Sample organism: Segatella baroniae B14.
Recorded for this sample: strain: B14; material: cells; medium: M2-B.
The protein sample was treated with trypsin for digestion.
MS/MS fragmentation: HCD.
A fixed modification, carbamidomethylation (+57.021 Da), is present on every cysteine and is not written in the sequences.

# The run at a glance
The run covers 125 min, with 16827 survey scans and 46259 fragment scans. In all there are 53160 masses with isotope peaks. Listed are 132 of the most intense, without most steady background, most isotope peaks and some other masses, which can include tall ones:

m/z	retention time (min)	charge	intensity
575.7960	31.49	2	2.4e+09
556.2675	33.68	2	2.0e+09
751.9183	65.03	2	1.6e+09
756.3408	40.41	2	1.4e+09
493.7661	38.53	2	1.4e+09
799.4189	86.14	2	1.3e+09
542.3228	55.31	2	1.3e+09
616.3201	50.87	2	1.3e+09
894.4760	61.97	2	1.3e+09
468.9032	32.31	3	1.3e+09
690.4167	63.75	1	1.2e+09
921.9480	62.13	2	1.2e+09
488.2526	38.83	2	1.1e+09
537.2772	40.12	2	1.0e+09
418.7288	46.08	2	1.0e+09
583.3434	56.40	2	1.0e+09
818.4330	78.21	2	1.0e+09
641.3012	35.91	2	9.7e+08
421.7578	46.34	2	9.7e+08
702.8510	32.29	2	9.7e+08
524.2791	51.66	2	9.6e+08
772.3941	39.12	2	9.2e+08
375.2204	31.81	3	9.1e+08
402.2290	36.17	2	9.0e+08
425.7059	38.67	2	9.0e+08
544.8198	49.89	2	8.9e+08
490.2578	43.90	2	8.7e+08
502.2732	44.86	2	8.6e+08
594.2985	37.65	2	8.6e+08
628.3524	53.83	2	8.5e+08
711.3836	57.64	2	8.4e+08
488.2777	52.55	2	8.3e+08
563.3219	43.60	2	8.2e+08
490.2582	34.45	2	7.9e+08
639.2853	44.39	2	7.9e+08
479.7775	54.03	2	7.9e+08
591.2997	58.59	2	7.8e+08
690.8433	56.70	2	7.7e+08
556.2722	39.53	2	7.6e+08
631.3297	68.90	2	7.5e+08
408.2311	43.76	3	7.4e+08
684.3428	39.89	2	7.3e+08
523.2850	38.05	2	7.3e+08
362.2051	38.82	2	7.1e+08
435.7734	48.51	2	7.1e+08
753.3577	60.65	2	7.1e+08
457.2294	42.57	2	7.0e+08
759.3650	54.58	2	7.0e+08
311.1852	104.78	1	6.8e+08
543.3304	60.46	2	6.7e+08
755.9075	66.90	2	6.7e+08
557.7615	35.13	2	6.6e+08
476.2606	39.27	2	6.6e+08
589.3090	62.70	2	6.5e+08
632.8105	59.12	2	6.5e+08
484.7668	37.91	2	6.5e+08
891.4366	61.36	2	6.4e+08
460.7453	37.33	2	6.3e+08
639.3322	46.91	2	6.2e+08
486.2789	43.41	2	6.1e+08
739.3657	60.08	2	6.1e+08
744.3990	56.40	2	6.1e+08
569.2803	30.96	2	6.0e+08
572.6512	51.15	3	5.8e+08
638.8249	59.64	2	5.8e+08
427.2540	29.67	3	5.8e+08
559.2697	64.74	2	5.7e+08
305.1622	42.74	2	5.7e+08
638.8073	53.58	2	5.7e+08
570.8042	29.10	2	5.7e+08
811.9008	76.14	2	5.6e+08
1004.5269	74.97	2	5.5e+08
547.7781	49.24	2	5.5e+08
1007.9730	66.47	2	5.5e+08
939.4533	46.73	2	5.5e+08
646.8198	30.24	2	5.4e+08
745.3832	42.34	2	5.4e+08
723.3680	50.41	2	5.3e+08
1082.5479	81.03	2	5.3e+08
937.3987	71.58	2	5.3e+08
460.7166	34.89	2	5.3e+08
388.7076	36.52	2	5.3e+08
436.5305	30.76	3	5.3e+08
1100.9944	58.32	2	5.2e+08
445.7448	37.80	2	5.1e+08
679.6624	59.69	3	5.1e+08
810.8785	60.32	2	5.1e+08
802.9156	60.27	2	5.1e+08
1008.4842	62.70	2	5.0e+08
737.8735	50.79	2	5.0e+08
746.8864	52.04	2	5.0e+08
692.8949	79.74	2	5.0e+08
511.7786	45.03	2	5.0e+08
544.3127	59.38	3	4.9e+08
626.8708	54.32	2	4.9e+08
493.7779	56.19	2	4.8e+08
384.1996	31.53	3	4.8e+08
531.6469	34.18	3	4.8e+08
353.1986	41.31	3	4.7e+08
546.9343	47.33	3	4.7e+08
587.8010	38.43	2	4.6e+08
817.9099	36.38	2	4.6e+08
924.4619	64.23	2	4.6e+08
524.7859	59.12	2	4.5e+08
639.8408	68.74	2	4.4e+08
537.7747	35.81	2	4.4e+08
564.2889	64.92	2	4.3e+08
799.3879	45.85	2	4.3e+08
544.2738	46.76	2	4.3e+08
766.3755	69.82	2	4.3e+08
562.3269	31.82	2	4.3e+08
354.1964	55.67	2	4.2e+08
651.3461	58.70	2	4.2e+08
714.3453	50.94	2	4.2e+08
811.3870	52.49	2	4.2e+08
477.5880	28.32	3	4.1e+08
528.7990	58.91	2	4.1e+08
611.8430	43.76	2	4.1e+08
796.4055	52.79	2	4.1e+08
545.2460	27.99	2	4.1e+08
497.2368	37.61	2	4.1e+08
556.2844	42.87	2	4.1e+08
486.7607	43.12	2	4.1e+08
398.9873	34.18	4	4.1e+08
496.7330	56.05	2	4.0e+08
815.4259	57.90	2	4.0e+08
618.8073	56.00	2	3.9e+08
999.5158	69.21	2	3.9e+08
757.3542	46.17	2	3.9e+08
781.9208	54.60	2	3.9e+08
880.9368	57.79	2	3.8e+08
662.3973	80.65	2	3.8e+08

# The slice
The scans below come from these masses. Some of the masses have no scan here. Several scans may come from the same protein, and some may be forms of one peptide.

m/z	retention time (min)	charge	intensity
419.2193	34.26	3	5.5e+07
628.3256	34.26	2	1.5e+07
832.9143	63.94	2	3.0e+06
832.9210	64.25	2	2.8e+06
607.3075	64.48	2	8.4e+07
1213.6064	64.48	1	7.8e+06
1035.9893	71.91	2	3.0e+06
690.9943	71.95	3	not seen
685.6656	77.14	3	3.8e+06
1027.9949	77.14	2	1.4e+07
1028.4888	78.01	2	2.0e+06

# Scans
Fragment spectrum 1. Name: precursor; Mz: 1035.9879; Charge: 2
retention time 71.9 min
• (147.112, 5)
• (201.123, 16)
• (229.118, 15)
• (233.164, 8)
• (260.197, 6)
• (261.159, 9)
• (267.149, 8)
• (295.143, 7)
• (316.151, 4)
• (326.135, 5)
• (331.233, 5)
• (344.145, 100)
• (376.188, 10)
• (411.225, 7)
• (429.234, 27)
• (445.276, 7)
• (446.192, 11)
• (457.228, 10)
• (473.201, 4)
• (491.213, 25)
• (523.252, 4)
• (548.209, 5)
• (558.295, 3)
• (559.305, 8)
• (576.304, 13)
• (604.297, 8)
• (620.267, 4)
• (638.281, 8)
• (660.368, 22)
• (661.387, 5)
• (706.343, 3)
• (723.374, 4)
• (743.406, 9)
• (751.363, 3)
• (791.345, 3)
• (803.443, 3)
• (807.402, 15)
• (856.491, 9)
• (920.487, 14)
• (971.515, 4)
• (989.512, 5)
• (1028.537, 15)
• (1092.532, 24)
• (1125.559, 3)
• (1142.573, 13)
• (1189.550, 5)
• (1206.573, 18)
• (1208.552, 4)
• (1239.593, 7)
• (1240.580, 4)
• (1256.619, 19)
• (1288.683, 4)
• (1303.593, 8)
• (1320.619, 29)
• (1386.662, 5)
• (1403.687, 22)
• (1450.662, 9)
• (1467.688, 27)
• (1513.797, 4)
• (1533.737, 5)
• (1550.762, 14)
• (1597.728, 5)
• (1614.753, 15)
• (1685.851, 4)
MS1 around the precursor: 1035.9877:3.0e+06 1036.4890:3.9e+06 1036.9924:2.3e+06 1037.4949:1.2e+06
Candidate peptides:
1. LDDIFFNNGDLM(ox)TNNAIK | 0.99
Assigned peaks:
* 147.112 = y1
* 201.123 = a2
* 229.118 = b2
* 233.164 = int(IF-CO)
* 260.197 = y2
* 261.159 = int(IF)
* 267.149 = int(FF-CO)
* 295.143 = int(FF)
* 316.151 = a3
* 326.135 = b3-H2O
* 331.233 = y3
* 344.145 = b3
* 376.188 = int(DIF)
* 429.234 = a4
* 445.276 = y4
* 457.228 = b4
* 491.213 = int(DDIF)
* 523.252 = int(DIFF)
* 576.304 = a5
* 604.297 = b5
* 660.368 = y6
* 723.374 = a6
* 743.406 = y7-CH4SO
* 751.363 = b6
* 807.402 = y7
* 856.491 = y8-CH4SO
* 920.487 = y8
* 971.515 = y9-CH4SO
* 1028.537 = y10-CH4SO
* 1092.532 = y10
* 1142.573 = y11-CH4SO
* 1189.550 = y11-NH3
* 1206.573 = y11
* 1256.619 = y12-CH4SO
* 1303.593 = y12-NH3
* 1320.619 = y12
* 1403.687 = y13-CH4SO
* 1450.662 = y13-NH3
* 1467.688 = y13
* 1550.762 = y14-CH4SO
* 1597.728 = y14-NH3
* 1614.753 = y14

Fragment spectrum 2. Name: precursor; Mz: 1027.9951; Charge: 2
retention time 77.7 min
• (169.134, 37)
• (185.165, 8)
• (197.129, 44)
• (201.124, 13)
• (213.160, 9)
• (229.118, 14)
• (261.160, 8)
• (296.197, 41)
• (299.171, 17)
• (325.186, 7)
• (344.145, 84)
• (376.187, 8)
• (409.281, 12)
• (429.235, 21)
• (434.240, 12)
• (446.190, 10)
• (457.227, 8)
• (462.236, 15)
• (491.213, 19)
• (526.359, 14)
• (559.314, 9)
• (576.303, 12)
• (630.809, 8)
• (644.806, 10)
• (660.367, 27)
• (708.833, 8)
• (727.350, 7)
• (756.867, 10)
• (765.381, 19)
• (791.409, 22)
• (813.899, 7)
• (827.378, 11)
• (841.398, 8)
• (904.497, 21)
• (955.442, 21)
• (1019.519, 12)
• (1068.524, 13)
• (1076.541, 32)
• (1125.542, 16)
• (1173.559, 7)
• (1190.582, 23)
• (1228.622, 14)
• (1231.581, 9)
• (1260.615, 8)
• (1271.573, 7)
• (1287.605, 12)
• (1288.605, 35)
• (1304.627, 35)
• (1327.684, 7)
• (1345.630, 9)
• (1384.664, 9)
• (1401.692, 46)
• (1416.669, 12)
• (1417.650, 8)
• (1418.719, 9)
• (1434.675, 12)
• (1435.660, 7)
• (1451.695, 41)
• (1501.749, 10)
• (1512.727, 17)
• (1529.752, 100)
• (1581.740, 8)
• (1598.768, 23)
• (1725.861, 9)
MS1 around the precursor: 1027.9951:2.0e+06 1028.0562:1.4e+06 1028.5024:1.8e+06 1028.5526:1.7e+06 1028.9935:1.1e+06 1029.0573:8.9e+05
Against scan 1, this peptide measures about 15.99 Da lighter. The peaks in common include that scan's b2, b3, b4 and y6. Moved by the same mass: scan 1's y7 to 791.409, y8 to 904.497, y10 to 1076.541, y11 to 1190.582, y12 to 1304.627.
Candidate peptides:
1. LDDIFFNNGDLMTNNAIK | 0.99
Assigned peaks:
* 201.124 = a2
* 229.118 = b2
* 299.171 = int(NAI)
* 344.145 = b3
* 376.187 = int(DIF)
* 429.235 = a4
* 457.227 = b4
* 491.213 = int(DDIF)
* 660.367 = y6
* 791.409 = y7
* 904.497 = y8
* 1019.519 = y9
* 1076.541 = y10
* 1173.559 = y11-NH3
* 1190.582 = y11
* 1287.605 = y12-NH3
* 1304.627 = y12
* 1434.675 = y13-NH3
* 1451.695 = y13
* 1581.740 = y14-NH3
* 1598.768 = y14

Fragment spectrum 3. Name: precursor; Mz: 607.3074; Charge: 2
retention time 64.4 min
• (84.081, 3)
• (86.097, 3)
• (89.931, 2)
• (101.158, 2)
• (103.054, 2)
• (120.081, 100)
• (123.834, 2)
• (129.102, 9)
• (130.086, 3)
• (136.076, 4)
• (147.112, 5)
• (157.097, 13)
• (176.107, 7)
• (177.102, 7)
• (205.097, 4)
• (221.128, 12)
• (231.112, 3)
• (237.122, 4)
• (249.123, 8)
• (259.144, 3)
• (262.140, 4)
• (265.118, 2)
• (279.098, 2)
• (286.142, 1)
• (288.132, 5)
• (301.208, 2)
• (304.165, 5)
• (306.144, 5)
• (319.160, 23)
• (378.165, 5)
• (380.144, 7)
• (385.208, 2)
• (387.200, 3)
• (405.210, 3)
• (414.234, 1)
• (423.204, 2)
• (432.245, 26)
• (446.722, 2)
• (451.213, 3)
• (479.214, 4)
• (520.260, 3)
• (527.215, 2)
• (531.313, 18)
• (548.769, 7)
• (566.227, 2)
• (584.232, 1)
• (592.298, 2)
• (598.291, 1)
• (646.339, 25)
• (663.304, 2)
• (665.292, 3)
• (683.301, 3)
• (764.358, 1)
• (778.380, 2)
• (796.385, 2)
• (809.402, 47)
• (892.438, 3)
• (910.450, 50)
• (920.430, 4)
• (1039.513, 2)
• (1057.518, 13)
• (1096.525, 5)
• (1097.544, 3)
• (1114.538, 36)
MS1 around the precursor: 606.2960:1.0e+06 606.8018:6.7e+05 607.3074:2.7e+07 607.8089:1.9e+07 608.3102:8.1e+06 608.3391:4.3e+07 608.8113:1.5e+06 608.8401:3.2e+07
Candidate peptides:
1. VGFTYDVLGDK | 0.99
Assigned peaks:
* 84.081 = immonium K-NH3
* 86.097 = immonium L/I
* 120.081 = immonium F
* 129.102 = a2
* 130.086 = y1-NH3
* 136.076 = immonium Y
* 147.112 = y1
* 157.097 = b2
* 177.102 = int(GF-CO)
* 205.097 = int(GF)
* 221.128 = int(FT-CO)
* 231.112 = int(FT-H2O)
* 237.122 = int(TY-CO)
* 249.123 = int(FT)
* 262.140 = y2
* 265.118 = int(TY)
* 279.098 = int(YD)
* 286.142 = int(LGD)
* 288.132 = int(GFT-H2O)
* 304.165 = b3
* 306.144 = int(GFT)
* 319.160 = y3
* 378.165 = int(YDV)
* 380.144 = int(TYD)
* 385.208 = int(DVLG)
* 387.200 = b4-H2O
* 405.210 = b4
* 414.234 = y4-H2O
* 432.245 = y4
* 446.722 = y8-H2O++
* 479.214 = int(TYDV)
* 520.260 = y9-H2O++
* 527.215 = int(FTYD)
* 531.313 = y5
* 548.769 = y10-H2O++
* 646.339 = y6
* 665.292 = b6-H2O
* 683.301 = b6
* 764.358 = b7-H2O
* 809.402 = y7
* 892.438 = y8-H2O
* 910.450 = y8
* 1039.513 = y9-H2O
* 1057.518 = y9
* 1096.525 = y10-H2O
* 1114.538 = y10

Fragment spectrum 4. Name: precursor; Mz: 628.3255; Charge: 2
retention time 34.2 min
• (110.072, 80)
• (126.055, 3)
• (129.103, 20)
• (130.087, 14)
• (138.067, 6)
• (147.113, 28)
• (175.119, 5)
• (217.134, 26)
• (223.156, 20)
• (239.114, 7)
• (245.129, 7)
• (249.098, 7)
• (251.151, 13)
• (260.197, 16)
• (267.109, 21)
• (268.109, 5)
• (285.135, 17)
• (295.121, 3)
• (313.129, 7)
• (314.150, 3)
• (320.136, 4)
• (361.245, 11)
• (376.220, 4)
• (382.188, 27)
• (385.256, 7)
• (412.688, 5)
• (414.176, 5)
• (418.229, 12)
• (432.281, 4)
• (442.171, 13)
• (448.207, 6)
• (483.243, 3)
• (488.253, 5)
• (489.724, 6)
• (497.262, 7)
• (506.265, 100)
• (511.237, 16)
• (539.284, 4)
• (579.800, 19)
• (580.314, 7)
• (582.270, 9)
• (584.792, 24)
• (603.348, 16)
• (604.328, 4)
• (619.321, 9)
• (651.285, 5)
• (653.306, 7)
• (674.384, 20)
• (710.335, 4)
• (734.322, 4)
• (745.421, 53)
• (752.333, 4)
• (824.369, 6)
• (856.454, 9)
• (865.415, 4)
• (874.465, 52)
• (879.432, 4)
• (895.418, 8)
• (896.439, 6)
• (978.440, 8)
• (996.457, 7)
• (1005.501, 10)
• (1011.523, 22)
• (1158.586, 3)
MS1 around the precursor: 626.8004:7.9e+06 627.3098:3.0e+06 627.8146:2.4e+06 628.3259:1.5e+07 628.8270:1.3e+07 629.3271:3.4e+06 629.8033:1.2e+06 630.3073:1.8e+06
Candidate peptides:
1. PFHEAAGNATLK | 0.90
Assigned peaks:
* 110.072 = immonium H
* 129.103 = y1-H2O
* 130.087 = y1-NH3
* 147.113 = y1
* 217.134 = a2
* 239.114 = int(HE-CO)
* 245.129 = b2
* 249.098 = int(HE-H2O)
* 260.197 = y2
* 267.109 = int(HE)
* 285.135 = int(FH)
* 361.245 = y3
* 382.188 = b3
* 412.688 = b8++
* 414.176 = int(FHE)
* 432.281 = y4
* 448.207 = b9++
* 489.724 = b10-H2O++
* 497.262 = y10-H2O++
* 506.265 = y10++
* 579.800 = y11++
* 582.270 = b5
* 603.348 = y6
* 619.321 = prec-H2O++
* 653.306 = b6
* 674.384 = y7
* 745.421 = y8
* 824.369 = b8
* 856.454 = y9-H2O
* 874.465 = y9
* 978.440 = b10-H2O
* 996.457 = b10
* 1011.523 = y10
* 1158.586 = y11

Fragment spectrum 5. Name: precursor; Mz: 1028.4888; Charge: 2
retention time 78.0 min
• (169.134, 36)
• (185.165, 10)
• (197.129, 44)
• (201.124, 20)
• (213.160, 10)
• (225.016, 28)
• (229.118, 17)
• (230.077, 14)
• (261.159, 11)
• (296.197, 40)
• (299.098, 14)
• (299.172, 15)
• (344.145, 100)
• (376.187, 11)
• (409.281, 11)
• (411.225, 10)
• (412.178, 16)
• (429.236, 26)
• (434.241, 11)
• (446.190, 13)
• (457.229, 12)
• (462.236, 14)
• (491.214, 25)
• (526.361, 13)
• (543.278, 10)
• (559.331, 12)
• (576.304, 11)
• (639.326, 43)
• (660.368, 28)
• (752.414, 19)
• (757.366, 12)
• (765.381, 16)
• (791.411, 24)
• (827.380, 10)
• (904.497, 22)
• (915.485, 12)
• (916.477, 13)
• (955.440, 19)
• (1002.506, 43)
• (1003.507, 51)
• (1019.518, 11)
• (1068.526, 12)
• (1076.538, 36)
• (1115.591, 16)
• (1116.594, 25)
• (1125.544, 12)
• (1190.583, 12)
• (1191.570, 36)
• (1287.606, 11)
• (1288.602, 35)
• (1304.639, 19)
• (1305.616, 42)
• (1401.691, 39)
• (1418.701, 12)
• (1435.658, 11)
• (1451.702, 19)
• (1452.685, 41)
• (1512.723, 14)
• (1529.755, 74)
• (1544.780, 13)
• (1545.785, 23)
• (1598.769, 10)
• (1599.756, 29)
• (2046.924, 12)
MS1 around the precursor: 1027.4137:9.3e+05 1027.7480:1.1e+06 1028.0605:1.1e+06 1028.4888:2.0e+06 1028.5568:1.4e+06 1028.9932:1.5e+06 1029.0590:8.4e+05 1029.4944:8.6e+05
Relative to scan 2, this peptide measures about 0.99 Da heavier. Recurring here: scan 2's b2, b3, b4, y6, y7, y8, y9 and y10. Shifted by that mass: that scan's y11 to 1191.570, y12 to 1305.616, y13 to 1452.685, y14 to 1599.756.
Candidate peptides:
1. LDDIFFNN(deam)GDLMTNNAIK | 0.98
Assigned peaks:
* 201.124 = a2
* 229.118 = b2
* 299.172 = int(NAI)
* 344.145 = b3
* 376.187 = int(DIF)
* 429.236 = a4
* 457.229 = b4
* 491.214 = int(DDIF)
* 660.368 = y6
* 791.411 = y7
* 904.497 = y8
* 1002.506 = y9-NH3
* 1003.507 = y9-NH3 isotope
* 1019.518 = y9
* 1076.538 = y10
* 1191.570 = y11
* 1287.606 = y12-H2O
* 1288.602 = y12-NH3
* 1305.616 = y12
* 1435.658 = y13-NH3
* 1452.685 = y13
* 1599.756 = y14

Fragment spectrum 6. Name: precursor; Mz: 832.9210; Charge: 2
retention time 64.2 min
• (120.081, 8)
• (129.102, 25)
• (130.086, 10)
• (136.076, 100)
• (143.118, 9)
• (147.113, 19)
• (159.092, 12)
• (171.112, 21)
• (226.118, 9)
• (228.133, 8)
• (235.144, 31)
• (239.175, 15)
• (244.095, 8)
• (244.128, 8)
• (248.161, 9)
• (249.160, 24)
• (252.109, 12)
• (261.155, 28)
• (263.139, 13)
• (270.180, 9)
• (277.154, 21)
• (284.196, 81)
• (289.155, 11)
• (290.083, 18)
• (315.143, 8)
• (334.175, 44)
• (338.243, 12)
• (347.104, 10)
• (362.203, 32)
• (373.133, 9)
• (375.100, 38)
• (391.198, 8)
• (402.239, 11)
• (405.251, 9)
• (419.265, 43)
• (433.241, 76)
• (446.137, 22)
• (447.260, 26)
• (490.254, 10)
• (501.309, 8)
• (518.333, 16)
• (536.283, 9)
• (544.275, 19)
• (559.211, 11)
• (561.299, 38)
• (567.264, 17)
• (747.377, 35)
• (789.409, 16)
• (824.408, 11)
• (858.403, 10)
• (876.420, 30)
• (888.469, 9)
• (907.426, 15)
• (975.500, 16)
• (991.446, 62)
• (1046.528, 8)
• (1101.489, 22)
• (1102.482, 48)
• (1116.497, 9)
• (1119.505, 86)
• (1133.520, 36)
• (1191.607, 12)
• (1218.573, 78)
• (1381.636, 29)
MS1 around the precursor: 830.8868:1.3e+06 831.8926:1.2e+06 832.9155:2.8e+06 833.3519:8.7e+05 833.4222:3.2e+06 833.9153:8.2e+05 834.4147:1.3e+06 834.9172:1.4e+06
Candidate peptides:
1. LGLYVQDEWQATNK | 0.99
Assigned peaks:
* 129.102 = y1-H2O
* 130.086 = y1-NH3
* 136.076 = immonium Y
* 143.118 = a2
* 147.113 = y1
* 159.092 = immonium W
* 171.112 = b2
* 228.133 = int(VQ)
* 235.144 = int(YV-CO)
* 244.095 = int(QD)
* 244.128 = y2-NH3
* 249.160 = int(LY-CO)
* 261.155 = y2
* 263.139 = int(YV)
* 277.154 = int(LY)
* 284.196 = b3
* 315.143 = int(WQ)
* 334.175 = int(GLY)
* 362.203 = y3
* 373.133 = int(QDE)
* 391.198 = int(YVQ)
* 419.265 = a4
* 433.241 = y4
* 447.260 = b4
* 544.275 = y5-NH3
* 559.211 = int(QDEW)
* 561.299 = y5
* 747.377 = y6
* 789.409 = b7
* 824.408 = prec-NH3++
* 858.403 = y7-H2O
* 876.420 = y7
* 991.446 = y8
* 1101.489 = y9-H2O
* 1102.482 = y9-NH3
* 1119.505 = y9
* 1218.573 = y10
* 1381.636 = y11

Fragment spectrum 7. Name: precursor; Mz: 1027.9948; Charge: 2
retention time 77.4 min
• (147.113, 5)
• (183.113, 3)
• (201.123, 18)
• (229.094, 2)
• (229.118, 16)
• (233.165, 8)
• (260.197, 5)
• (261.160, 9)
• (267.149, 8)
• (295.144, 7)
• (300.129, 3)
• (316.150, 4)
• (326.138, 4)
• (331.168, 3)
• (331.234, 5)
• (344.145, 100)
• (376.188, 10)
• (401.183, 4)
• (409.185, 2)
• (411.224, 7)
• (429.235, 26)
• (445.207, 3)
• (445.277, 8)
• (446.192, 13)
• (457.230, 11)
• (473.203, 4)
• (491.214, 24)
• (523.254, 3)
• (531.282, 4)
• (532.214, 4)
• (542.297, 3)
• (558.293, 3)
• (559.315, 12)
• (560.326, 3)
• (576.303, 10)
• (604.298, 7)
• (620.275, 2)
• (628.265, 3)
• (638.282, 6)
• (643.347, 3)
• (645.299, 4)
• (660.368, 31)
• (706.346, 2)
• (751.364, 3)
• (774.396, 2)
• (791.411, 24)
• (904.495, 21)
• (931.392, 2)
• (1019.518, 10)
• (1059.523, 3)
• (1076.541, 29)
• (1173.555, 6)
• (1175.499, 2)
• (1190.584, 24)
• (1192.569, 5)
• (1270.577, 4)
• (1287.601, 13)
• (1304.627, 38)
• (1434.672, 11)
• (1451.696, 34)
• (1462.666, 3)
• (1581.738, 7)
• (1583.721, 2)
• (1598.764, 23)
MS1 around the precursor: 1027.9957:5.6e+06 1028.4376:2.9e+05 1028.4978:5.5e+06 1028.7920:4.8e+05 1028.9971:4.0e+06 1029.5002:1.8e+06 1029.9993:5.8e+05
The same precursor as scan 2 and at about the same time. Shared peaks include that scan's y7, y8, y9, y10, y11, y12, y13 and y14.
Candidate peptides:
1. LDDIFFNNGDLMTNNAIK | 0.99
Assigned peaks:
* 147.113 = y1
* 201.123 = a2
* 229.094 = int(NN)
* 229.118 = b2
* 233.165 = int(IF-CO)
* 260.197 = y2
* 261.160 = int(IF)
* 267.149 = int(FF-CO)
* 295.144 = int(FF)
* 300.129 = int(NNA)
* 316.150 = a3
* 326.138 = b3-H2O
* 331.234 = y3
* 344.145 = b3
* 376.188 = int(DIF)
* 409.185 = int(FFN)
* 429.235 = a4
* 445.277 = y4
* 457.230 = b4
* 491.214 = int(DDIF)
* 523.254 = int(DIFF)
* 542.297 = y5-NH3
* 559.315 = y5
* 576.303 = a5
* 604.298 = b5
* 643.347 = y6-NH3
* 660.368 = y6
* 751.364 = b6
* 791.411 = y7
* 904.495 = y8
* 1019.518 = y9
* 1059.523 = y10-NH3
* 1076.541 = y10
* 1173.555 = y11-NH3
* 1190.584 = y11
* 1287.601 = y12-NH3
* 1304.627 = y12
* 1434.672 = y13-NH3
* 1451.696 = y13
* 1581.738 = y14-NH3
* 1598.764 = y14

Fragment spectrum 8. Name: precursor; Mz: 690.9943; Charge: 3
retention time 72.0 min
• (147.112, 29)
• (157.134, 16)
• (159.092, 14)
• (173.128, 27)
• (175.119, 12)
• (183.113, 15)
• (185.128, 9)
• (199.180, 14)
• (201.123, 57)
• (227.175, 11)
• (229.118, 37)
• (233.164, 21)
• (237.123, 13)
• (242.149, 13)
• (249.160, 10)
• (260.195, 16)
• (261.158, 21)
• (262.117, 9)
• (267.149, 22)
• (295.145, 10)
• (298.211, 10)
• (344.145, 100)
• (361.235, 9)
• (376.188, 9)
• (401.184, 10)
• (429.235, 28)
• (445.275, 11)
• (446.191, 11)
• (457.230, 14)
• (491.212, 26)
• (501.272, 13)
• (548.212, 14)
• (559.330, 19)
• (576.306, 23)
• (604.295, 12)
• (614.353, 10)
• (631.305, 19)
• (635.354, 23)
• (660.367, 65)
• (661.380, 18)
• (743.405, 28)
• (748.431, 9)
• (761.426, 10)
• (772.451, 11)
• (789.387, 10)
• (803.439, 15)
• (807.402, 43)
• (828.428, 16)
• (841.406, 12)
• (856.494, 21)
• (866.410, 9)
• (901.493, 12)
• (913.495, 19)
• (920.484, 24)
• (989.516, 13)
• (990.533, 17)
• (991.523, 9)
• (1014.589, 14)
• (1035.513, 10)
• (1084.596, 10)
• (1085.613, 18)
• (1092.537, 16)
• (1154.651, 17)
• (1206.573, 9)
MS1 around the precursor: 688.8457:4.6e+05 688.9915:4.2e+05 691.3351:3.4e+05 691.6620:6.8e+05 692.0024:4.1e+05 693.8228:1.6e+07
The same neutral mass as scan 1, at another charge and at about the same time. The peaks in common include that scan's y1, y2, y4, y6, y7, y8, y10 and y11.
Candidate peptides:
1. LDDIFFNNGDLM(ox)TNNAIK | 0.99
Assigned peaks:
* 147.112 = y1
* 201.123 = a2
* 229.118 = b2
* 260.195 = y2
* 344.145 = b3
* 376.188 = int(DIF)
* 429.235 = a4
* 445.275 = y4
* 457.230 = b4
* 491.212 = int(DDIF)
* 576.306 = a5
* 604.295 = b5
* 660.367 = y6
* 743.405 = y7-CH4SO
* 789.387 = y7-H2O
* 807.402 = y7
* 920.484 = y8
* 1035.513 = y9
* 1092.537 = y10
* 1206.573 = y11

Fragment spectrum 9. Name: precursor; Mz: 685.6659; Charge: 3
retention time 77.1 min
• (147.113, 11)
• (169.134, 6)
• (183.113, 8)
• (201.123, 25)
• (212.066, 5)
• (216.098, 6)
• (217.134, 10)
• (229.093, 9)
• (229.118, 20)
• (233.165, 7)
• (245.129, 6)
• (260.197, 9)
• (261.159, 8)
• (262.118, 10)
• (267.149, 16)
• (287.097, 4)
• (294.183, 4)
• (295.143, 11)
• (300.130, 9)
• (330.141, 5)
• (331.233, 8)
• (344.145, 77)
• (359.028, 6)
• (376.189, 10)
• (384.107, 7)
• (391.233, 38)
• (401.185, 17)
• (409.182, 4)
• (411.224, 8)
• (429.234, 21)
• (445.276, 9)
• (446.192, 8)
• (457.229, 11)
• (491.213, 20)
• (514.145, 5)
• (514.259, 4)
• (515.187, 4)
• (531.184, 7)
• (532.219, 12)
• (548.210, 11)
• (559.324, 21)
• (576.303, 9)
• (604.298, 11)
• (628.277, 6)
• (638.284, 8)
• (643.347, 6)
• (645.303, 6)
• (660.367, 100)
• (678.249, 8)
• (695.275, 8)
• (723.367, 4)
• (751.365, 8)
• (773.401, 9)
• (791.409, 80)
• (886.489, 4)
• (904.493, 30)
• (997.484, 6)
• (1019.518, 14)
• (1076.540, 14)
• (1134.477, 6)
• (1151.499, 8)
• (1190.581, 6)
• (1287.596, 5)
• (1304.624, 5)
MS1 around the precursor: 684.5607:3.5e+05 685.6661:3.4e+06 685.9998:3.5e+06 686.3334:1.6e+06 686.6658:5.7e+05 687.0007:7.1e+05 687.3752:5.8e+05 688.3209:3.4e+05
Same neutral mass as scan 2, in a different charge state. The peaks in common include scan 2's b4, y6, y7, y8, y9, y10, y11 and y12.
Candidate peptides:
1. LDDIFFNNGDLMTNNAIK | 0.99
Assigned peaks:
* 147.113 = y1
* 201.123 = a2
* 216.098 = int(TN)
* 229.093 = int(NN)
* 229.118 = b2
* 233.165 = int(IF-CO)
* 260.197 = y2
* 261.159 = int(IF)
* 262.118 = int(FN)
* 267.149 = int(FF-CO)
* 287.097 = int(NGD)
* 295.143 = int(FF)
* 300.130 = int(NNA)
* 330.141 = int(TNN)
* 331.233 = y3
* 344.145 = b3
* 376.189 = int(DIF)
* 429.234 = a4
* 445.276 = y4
* 457.229 = b4
* 491.213 = int(DDIF)
* 559.324 = y5
* 576.303 = a5
* 604.298 = b5
* 660.367 = y6
* 723.367 = a6
* 751.365 = b6
* 773.401 = y7-H2O
* 791.409 = y7
* 886.489 = y8-H2O
* 904.493 = y8
* 1019.518 = y9
* 1076.540 = y10
* 1134.477 = b10-NH3
* 1151.499 = b10
* 1190.581 = y11
* 1287.596 = y12-NH3
* 1304.624 = y12

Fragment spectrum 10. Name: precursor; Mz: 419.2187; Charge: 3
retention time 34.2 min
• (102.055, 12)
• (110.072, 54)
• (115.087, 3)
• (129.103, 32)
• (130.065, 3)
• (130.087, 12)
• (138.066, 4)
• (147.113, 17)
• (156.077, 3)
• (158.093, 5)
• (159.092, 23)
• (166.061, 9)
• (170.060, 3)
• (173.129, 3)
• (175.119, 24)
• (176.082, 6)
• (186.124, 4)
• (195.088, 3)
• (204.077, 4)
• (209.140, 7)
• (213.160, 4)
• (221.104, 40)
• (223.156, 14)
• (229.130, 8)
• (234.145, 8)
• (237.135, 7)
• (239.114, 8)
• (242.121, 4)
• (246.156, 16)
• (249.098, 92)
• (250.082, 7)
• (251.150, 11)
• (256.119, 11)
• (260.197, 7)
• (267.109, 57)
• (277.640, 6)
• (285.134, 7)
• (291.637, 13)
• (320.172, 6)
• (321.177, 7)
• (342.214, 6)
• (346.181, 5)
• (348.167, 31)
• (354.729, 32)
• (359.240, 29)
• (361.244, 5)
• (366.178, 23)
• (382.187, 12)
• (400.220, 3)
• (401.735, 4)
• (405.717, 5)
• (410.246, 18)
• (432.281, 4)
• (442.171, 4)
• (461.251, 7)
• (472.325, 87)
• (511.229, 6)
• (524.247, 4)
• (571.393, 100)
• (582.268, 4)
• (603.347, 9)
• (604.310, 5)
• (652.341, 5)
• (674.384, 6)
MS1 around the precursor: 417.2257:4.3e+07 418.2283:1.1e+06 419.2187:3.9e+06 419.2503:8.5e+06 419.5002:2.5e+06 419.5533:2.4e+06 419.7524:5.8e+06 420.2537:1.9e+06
Candidate peptides:
1. HIDTGKWPSSK | 0.98
Assigned peaks:
* 110.072 = immonium H
* 129.103 = y1-H2O
* 130.087 = y1-NH3
* 147.113 = y1
* 159.092 = immonium W
* 223.156 = a2
* 234.145 = y2
* 251.150 = b2
* 321.177 = y3
* 348.167 = b3-H2O
* 366.178 = b3
* 400.220 = y4-H2O
* 524.247 = b5
* 604.310 = y5
* 652.341 = b6
Probably mixed in: PFHEAAGNATLK [z=3] - y2 260.197, y3 361.244, b3 382.187, y4 432.281, b4 511.229, b5 582.268, y6 603.347, y7 674.384

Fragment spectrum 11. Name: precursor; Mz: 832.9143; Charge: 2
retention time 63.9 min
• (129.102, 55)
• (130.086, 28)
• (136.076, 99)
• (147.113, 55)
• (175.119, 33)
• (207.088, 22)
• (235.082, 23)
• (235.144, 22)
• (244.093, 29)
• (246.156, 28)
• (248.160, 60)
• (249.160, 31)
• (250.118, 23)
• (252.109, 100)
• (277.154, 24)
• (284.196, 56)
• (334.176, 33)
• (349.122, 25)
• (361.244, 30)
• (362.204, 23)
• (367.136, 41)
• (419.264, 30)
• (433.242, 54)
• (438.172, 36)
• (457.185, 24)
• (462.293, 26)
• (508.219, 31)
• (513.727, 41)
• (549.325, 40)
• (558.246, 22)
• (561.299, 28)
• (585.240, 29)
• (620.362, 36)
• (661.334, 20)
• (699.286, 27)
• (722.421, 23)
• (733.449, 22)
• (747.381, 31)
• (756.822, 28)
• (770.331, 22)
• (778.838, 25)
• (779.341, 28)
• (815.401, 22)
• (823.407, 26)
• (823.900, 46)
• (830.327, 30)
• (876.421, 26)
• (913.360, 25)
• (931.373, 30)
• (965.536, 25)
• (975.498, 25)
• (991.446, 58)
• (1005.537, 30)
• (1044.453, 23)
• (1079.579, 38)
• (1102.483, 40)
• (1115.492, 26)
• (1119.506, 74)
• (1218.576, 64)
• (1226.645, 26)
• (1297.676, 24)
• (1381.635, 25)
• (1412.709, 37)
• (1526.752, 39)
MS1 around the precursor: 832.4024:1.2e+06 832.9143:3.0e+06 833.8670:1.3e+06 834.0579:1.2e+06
The same precursor as scan 6 and at about the same time. Recurring here: that scan's y4, y5, y6, y7, y8, y9, y10 and y11.
Candidate peptides:
1. LGLYVQDEWQATNK | 0.98
Assigned peaks:
* 129.102 = y1-H2O
* 130.086 = y1-NH3
* 136.076 = immonium Y
* 147.113 = y1
* 284.196 = b3
* 334.176 = int(GLY)
* 362.204 = y3
* 433.242 = y4
* 561.299 = y5
* 747.381 = y6
* 876.421 = y7
* 991.446 = y8
* 1102.483 = y9-NH3
* 1119.506 = y9
* 1218.576 = y10
* 1381.635 = y11
Probably mixed in: HNDAFNMTLASTLTK [z=2] - y2 248.160, b2 252.109, y3 361.244, b3 367.136, b4 438.172, y4 462.293, y5 549.325, b5 585.240, y6 620.362, b6 699.286, y7 733.449, b7 830.327, b8 931.373, y9 965.536, b9 1044.453, y10 1079.579, b10 1115.492, y11 1226.645, y12 1297.676, y13 1412.709, y14 1526.752

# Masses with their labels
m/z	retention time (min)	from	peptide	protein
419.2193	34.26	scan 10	HIDTGKWPSSK	OmpA-related protein (D8DWT8)
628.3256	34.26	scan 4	PFHEAAGNATLK	-
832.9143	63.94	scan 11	LGLYVQDEWQATNK	OmpA-related protein (D8DWT8)
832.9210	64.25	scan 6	LGLYVQDEWQATNK	OmpA-related protein (D8DWT8)
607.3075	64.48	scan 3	VGFTYDVLGDK	OmpA-related protein (D8DWT8)
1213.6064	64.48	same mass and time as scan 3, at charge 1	VGFTYDVLGDK	OmpA-related protein (D8DWT8)
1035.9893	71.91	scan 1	LDDIFFNNGDLM(ox)TNNAIK	OmpA-related protein (D8DWT8)
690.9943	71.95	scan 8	LDDIFFNNGDLM(ox)TNNAIK	OmpA-related protein (D8DWT8)
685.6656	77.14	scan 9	LDDIFFNNGDLMTNNAIK	OmpA-related protein (D8DWT8)
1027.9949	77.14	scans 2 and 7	LDDIFFNNGDLMTNNAIK	OmpA-related protein (D8DWT8)
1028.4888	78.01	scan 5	LDDIFFNN(deam)GDLMTNNAIK	OmpA-related protein (D8DWT8)

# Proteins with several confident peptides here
- Scans 1, 2, 3, 5, 6, 7, 8, 9, 10 and 11: 4 peptides of OmpA-related protein (PBR_2166, D8DWT8, Segatella baroniae). These scans cover residues 566-579, 588-605, 613-623 and 630-640 of its 1089 residues.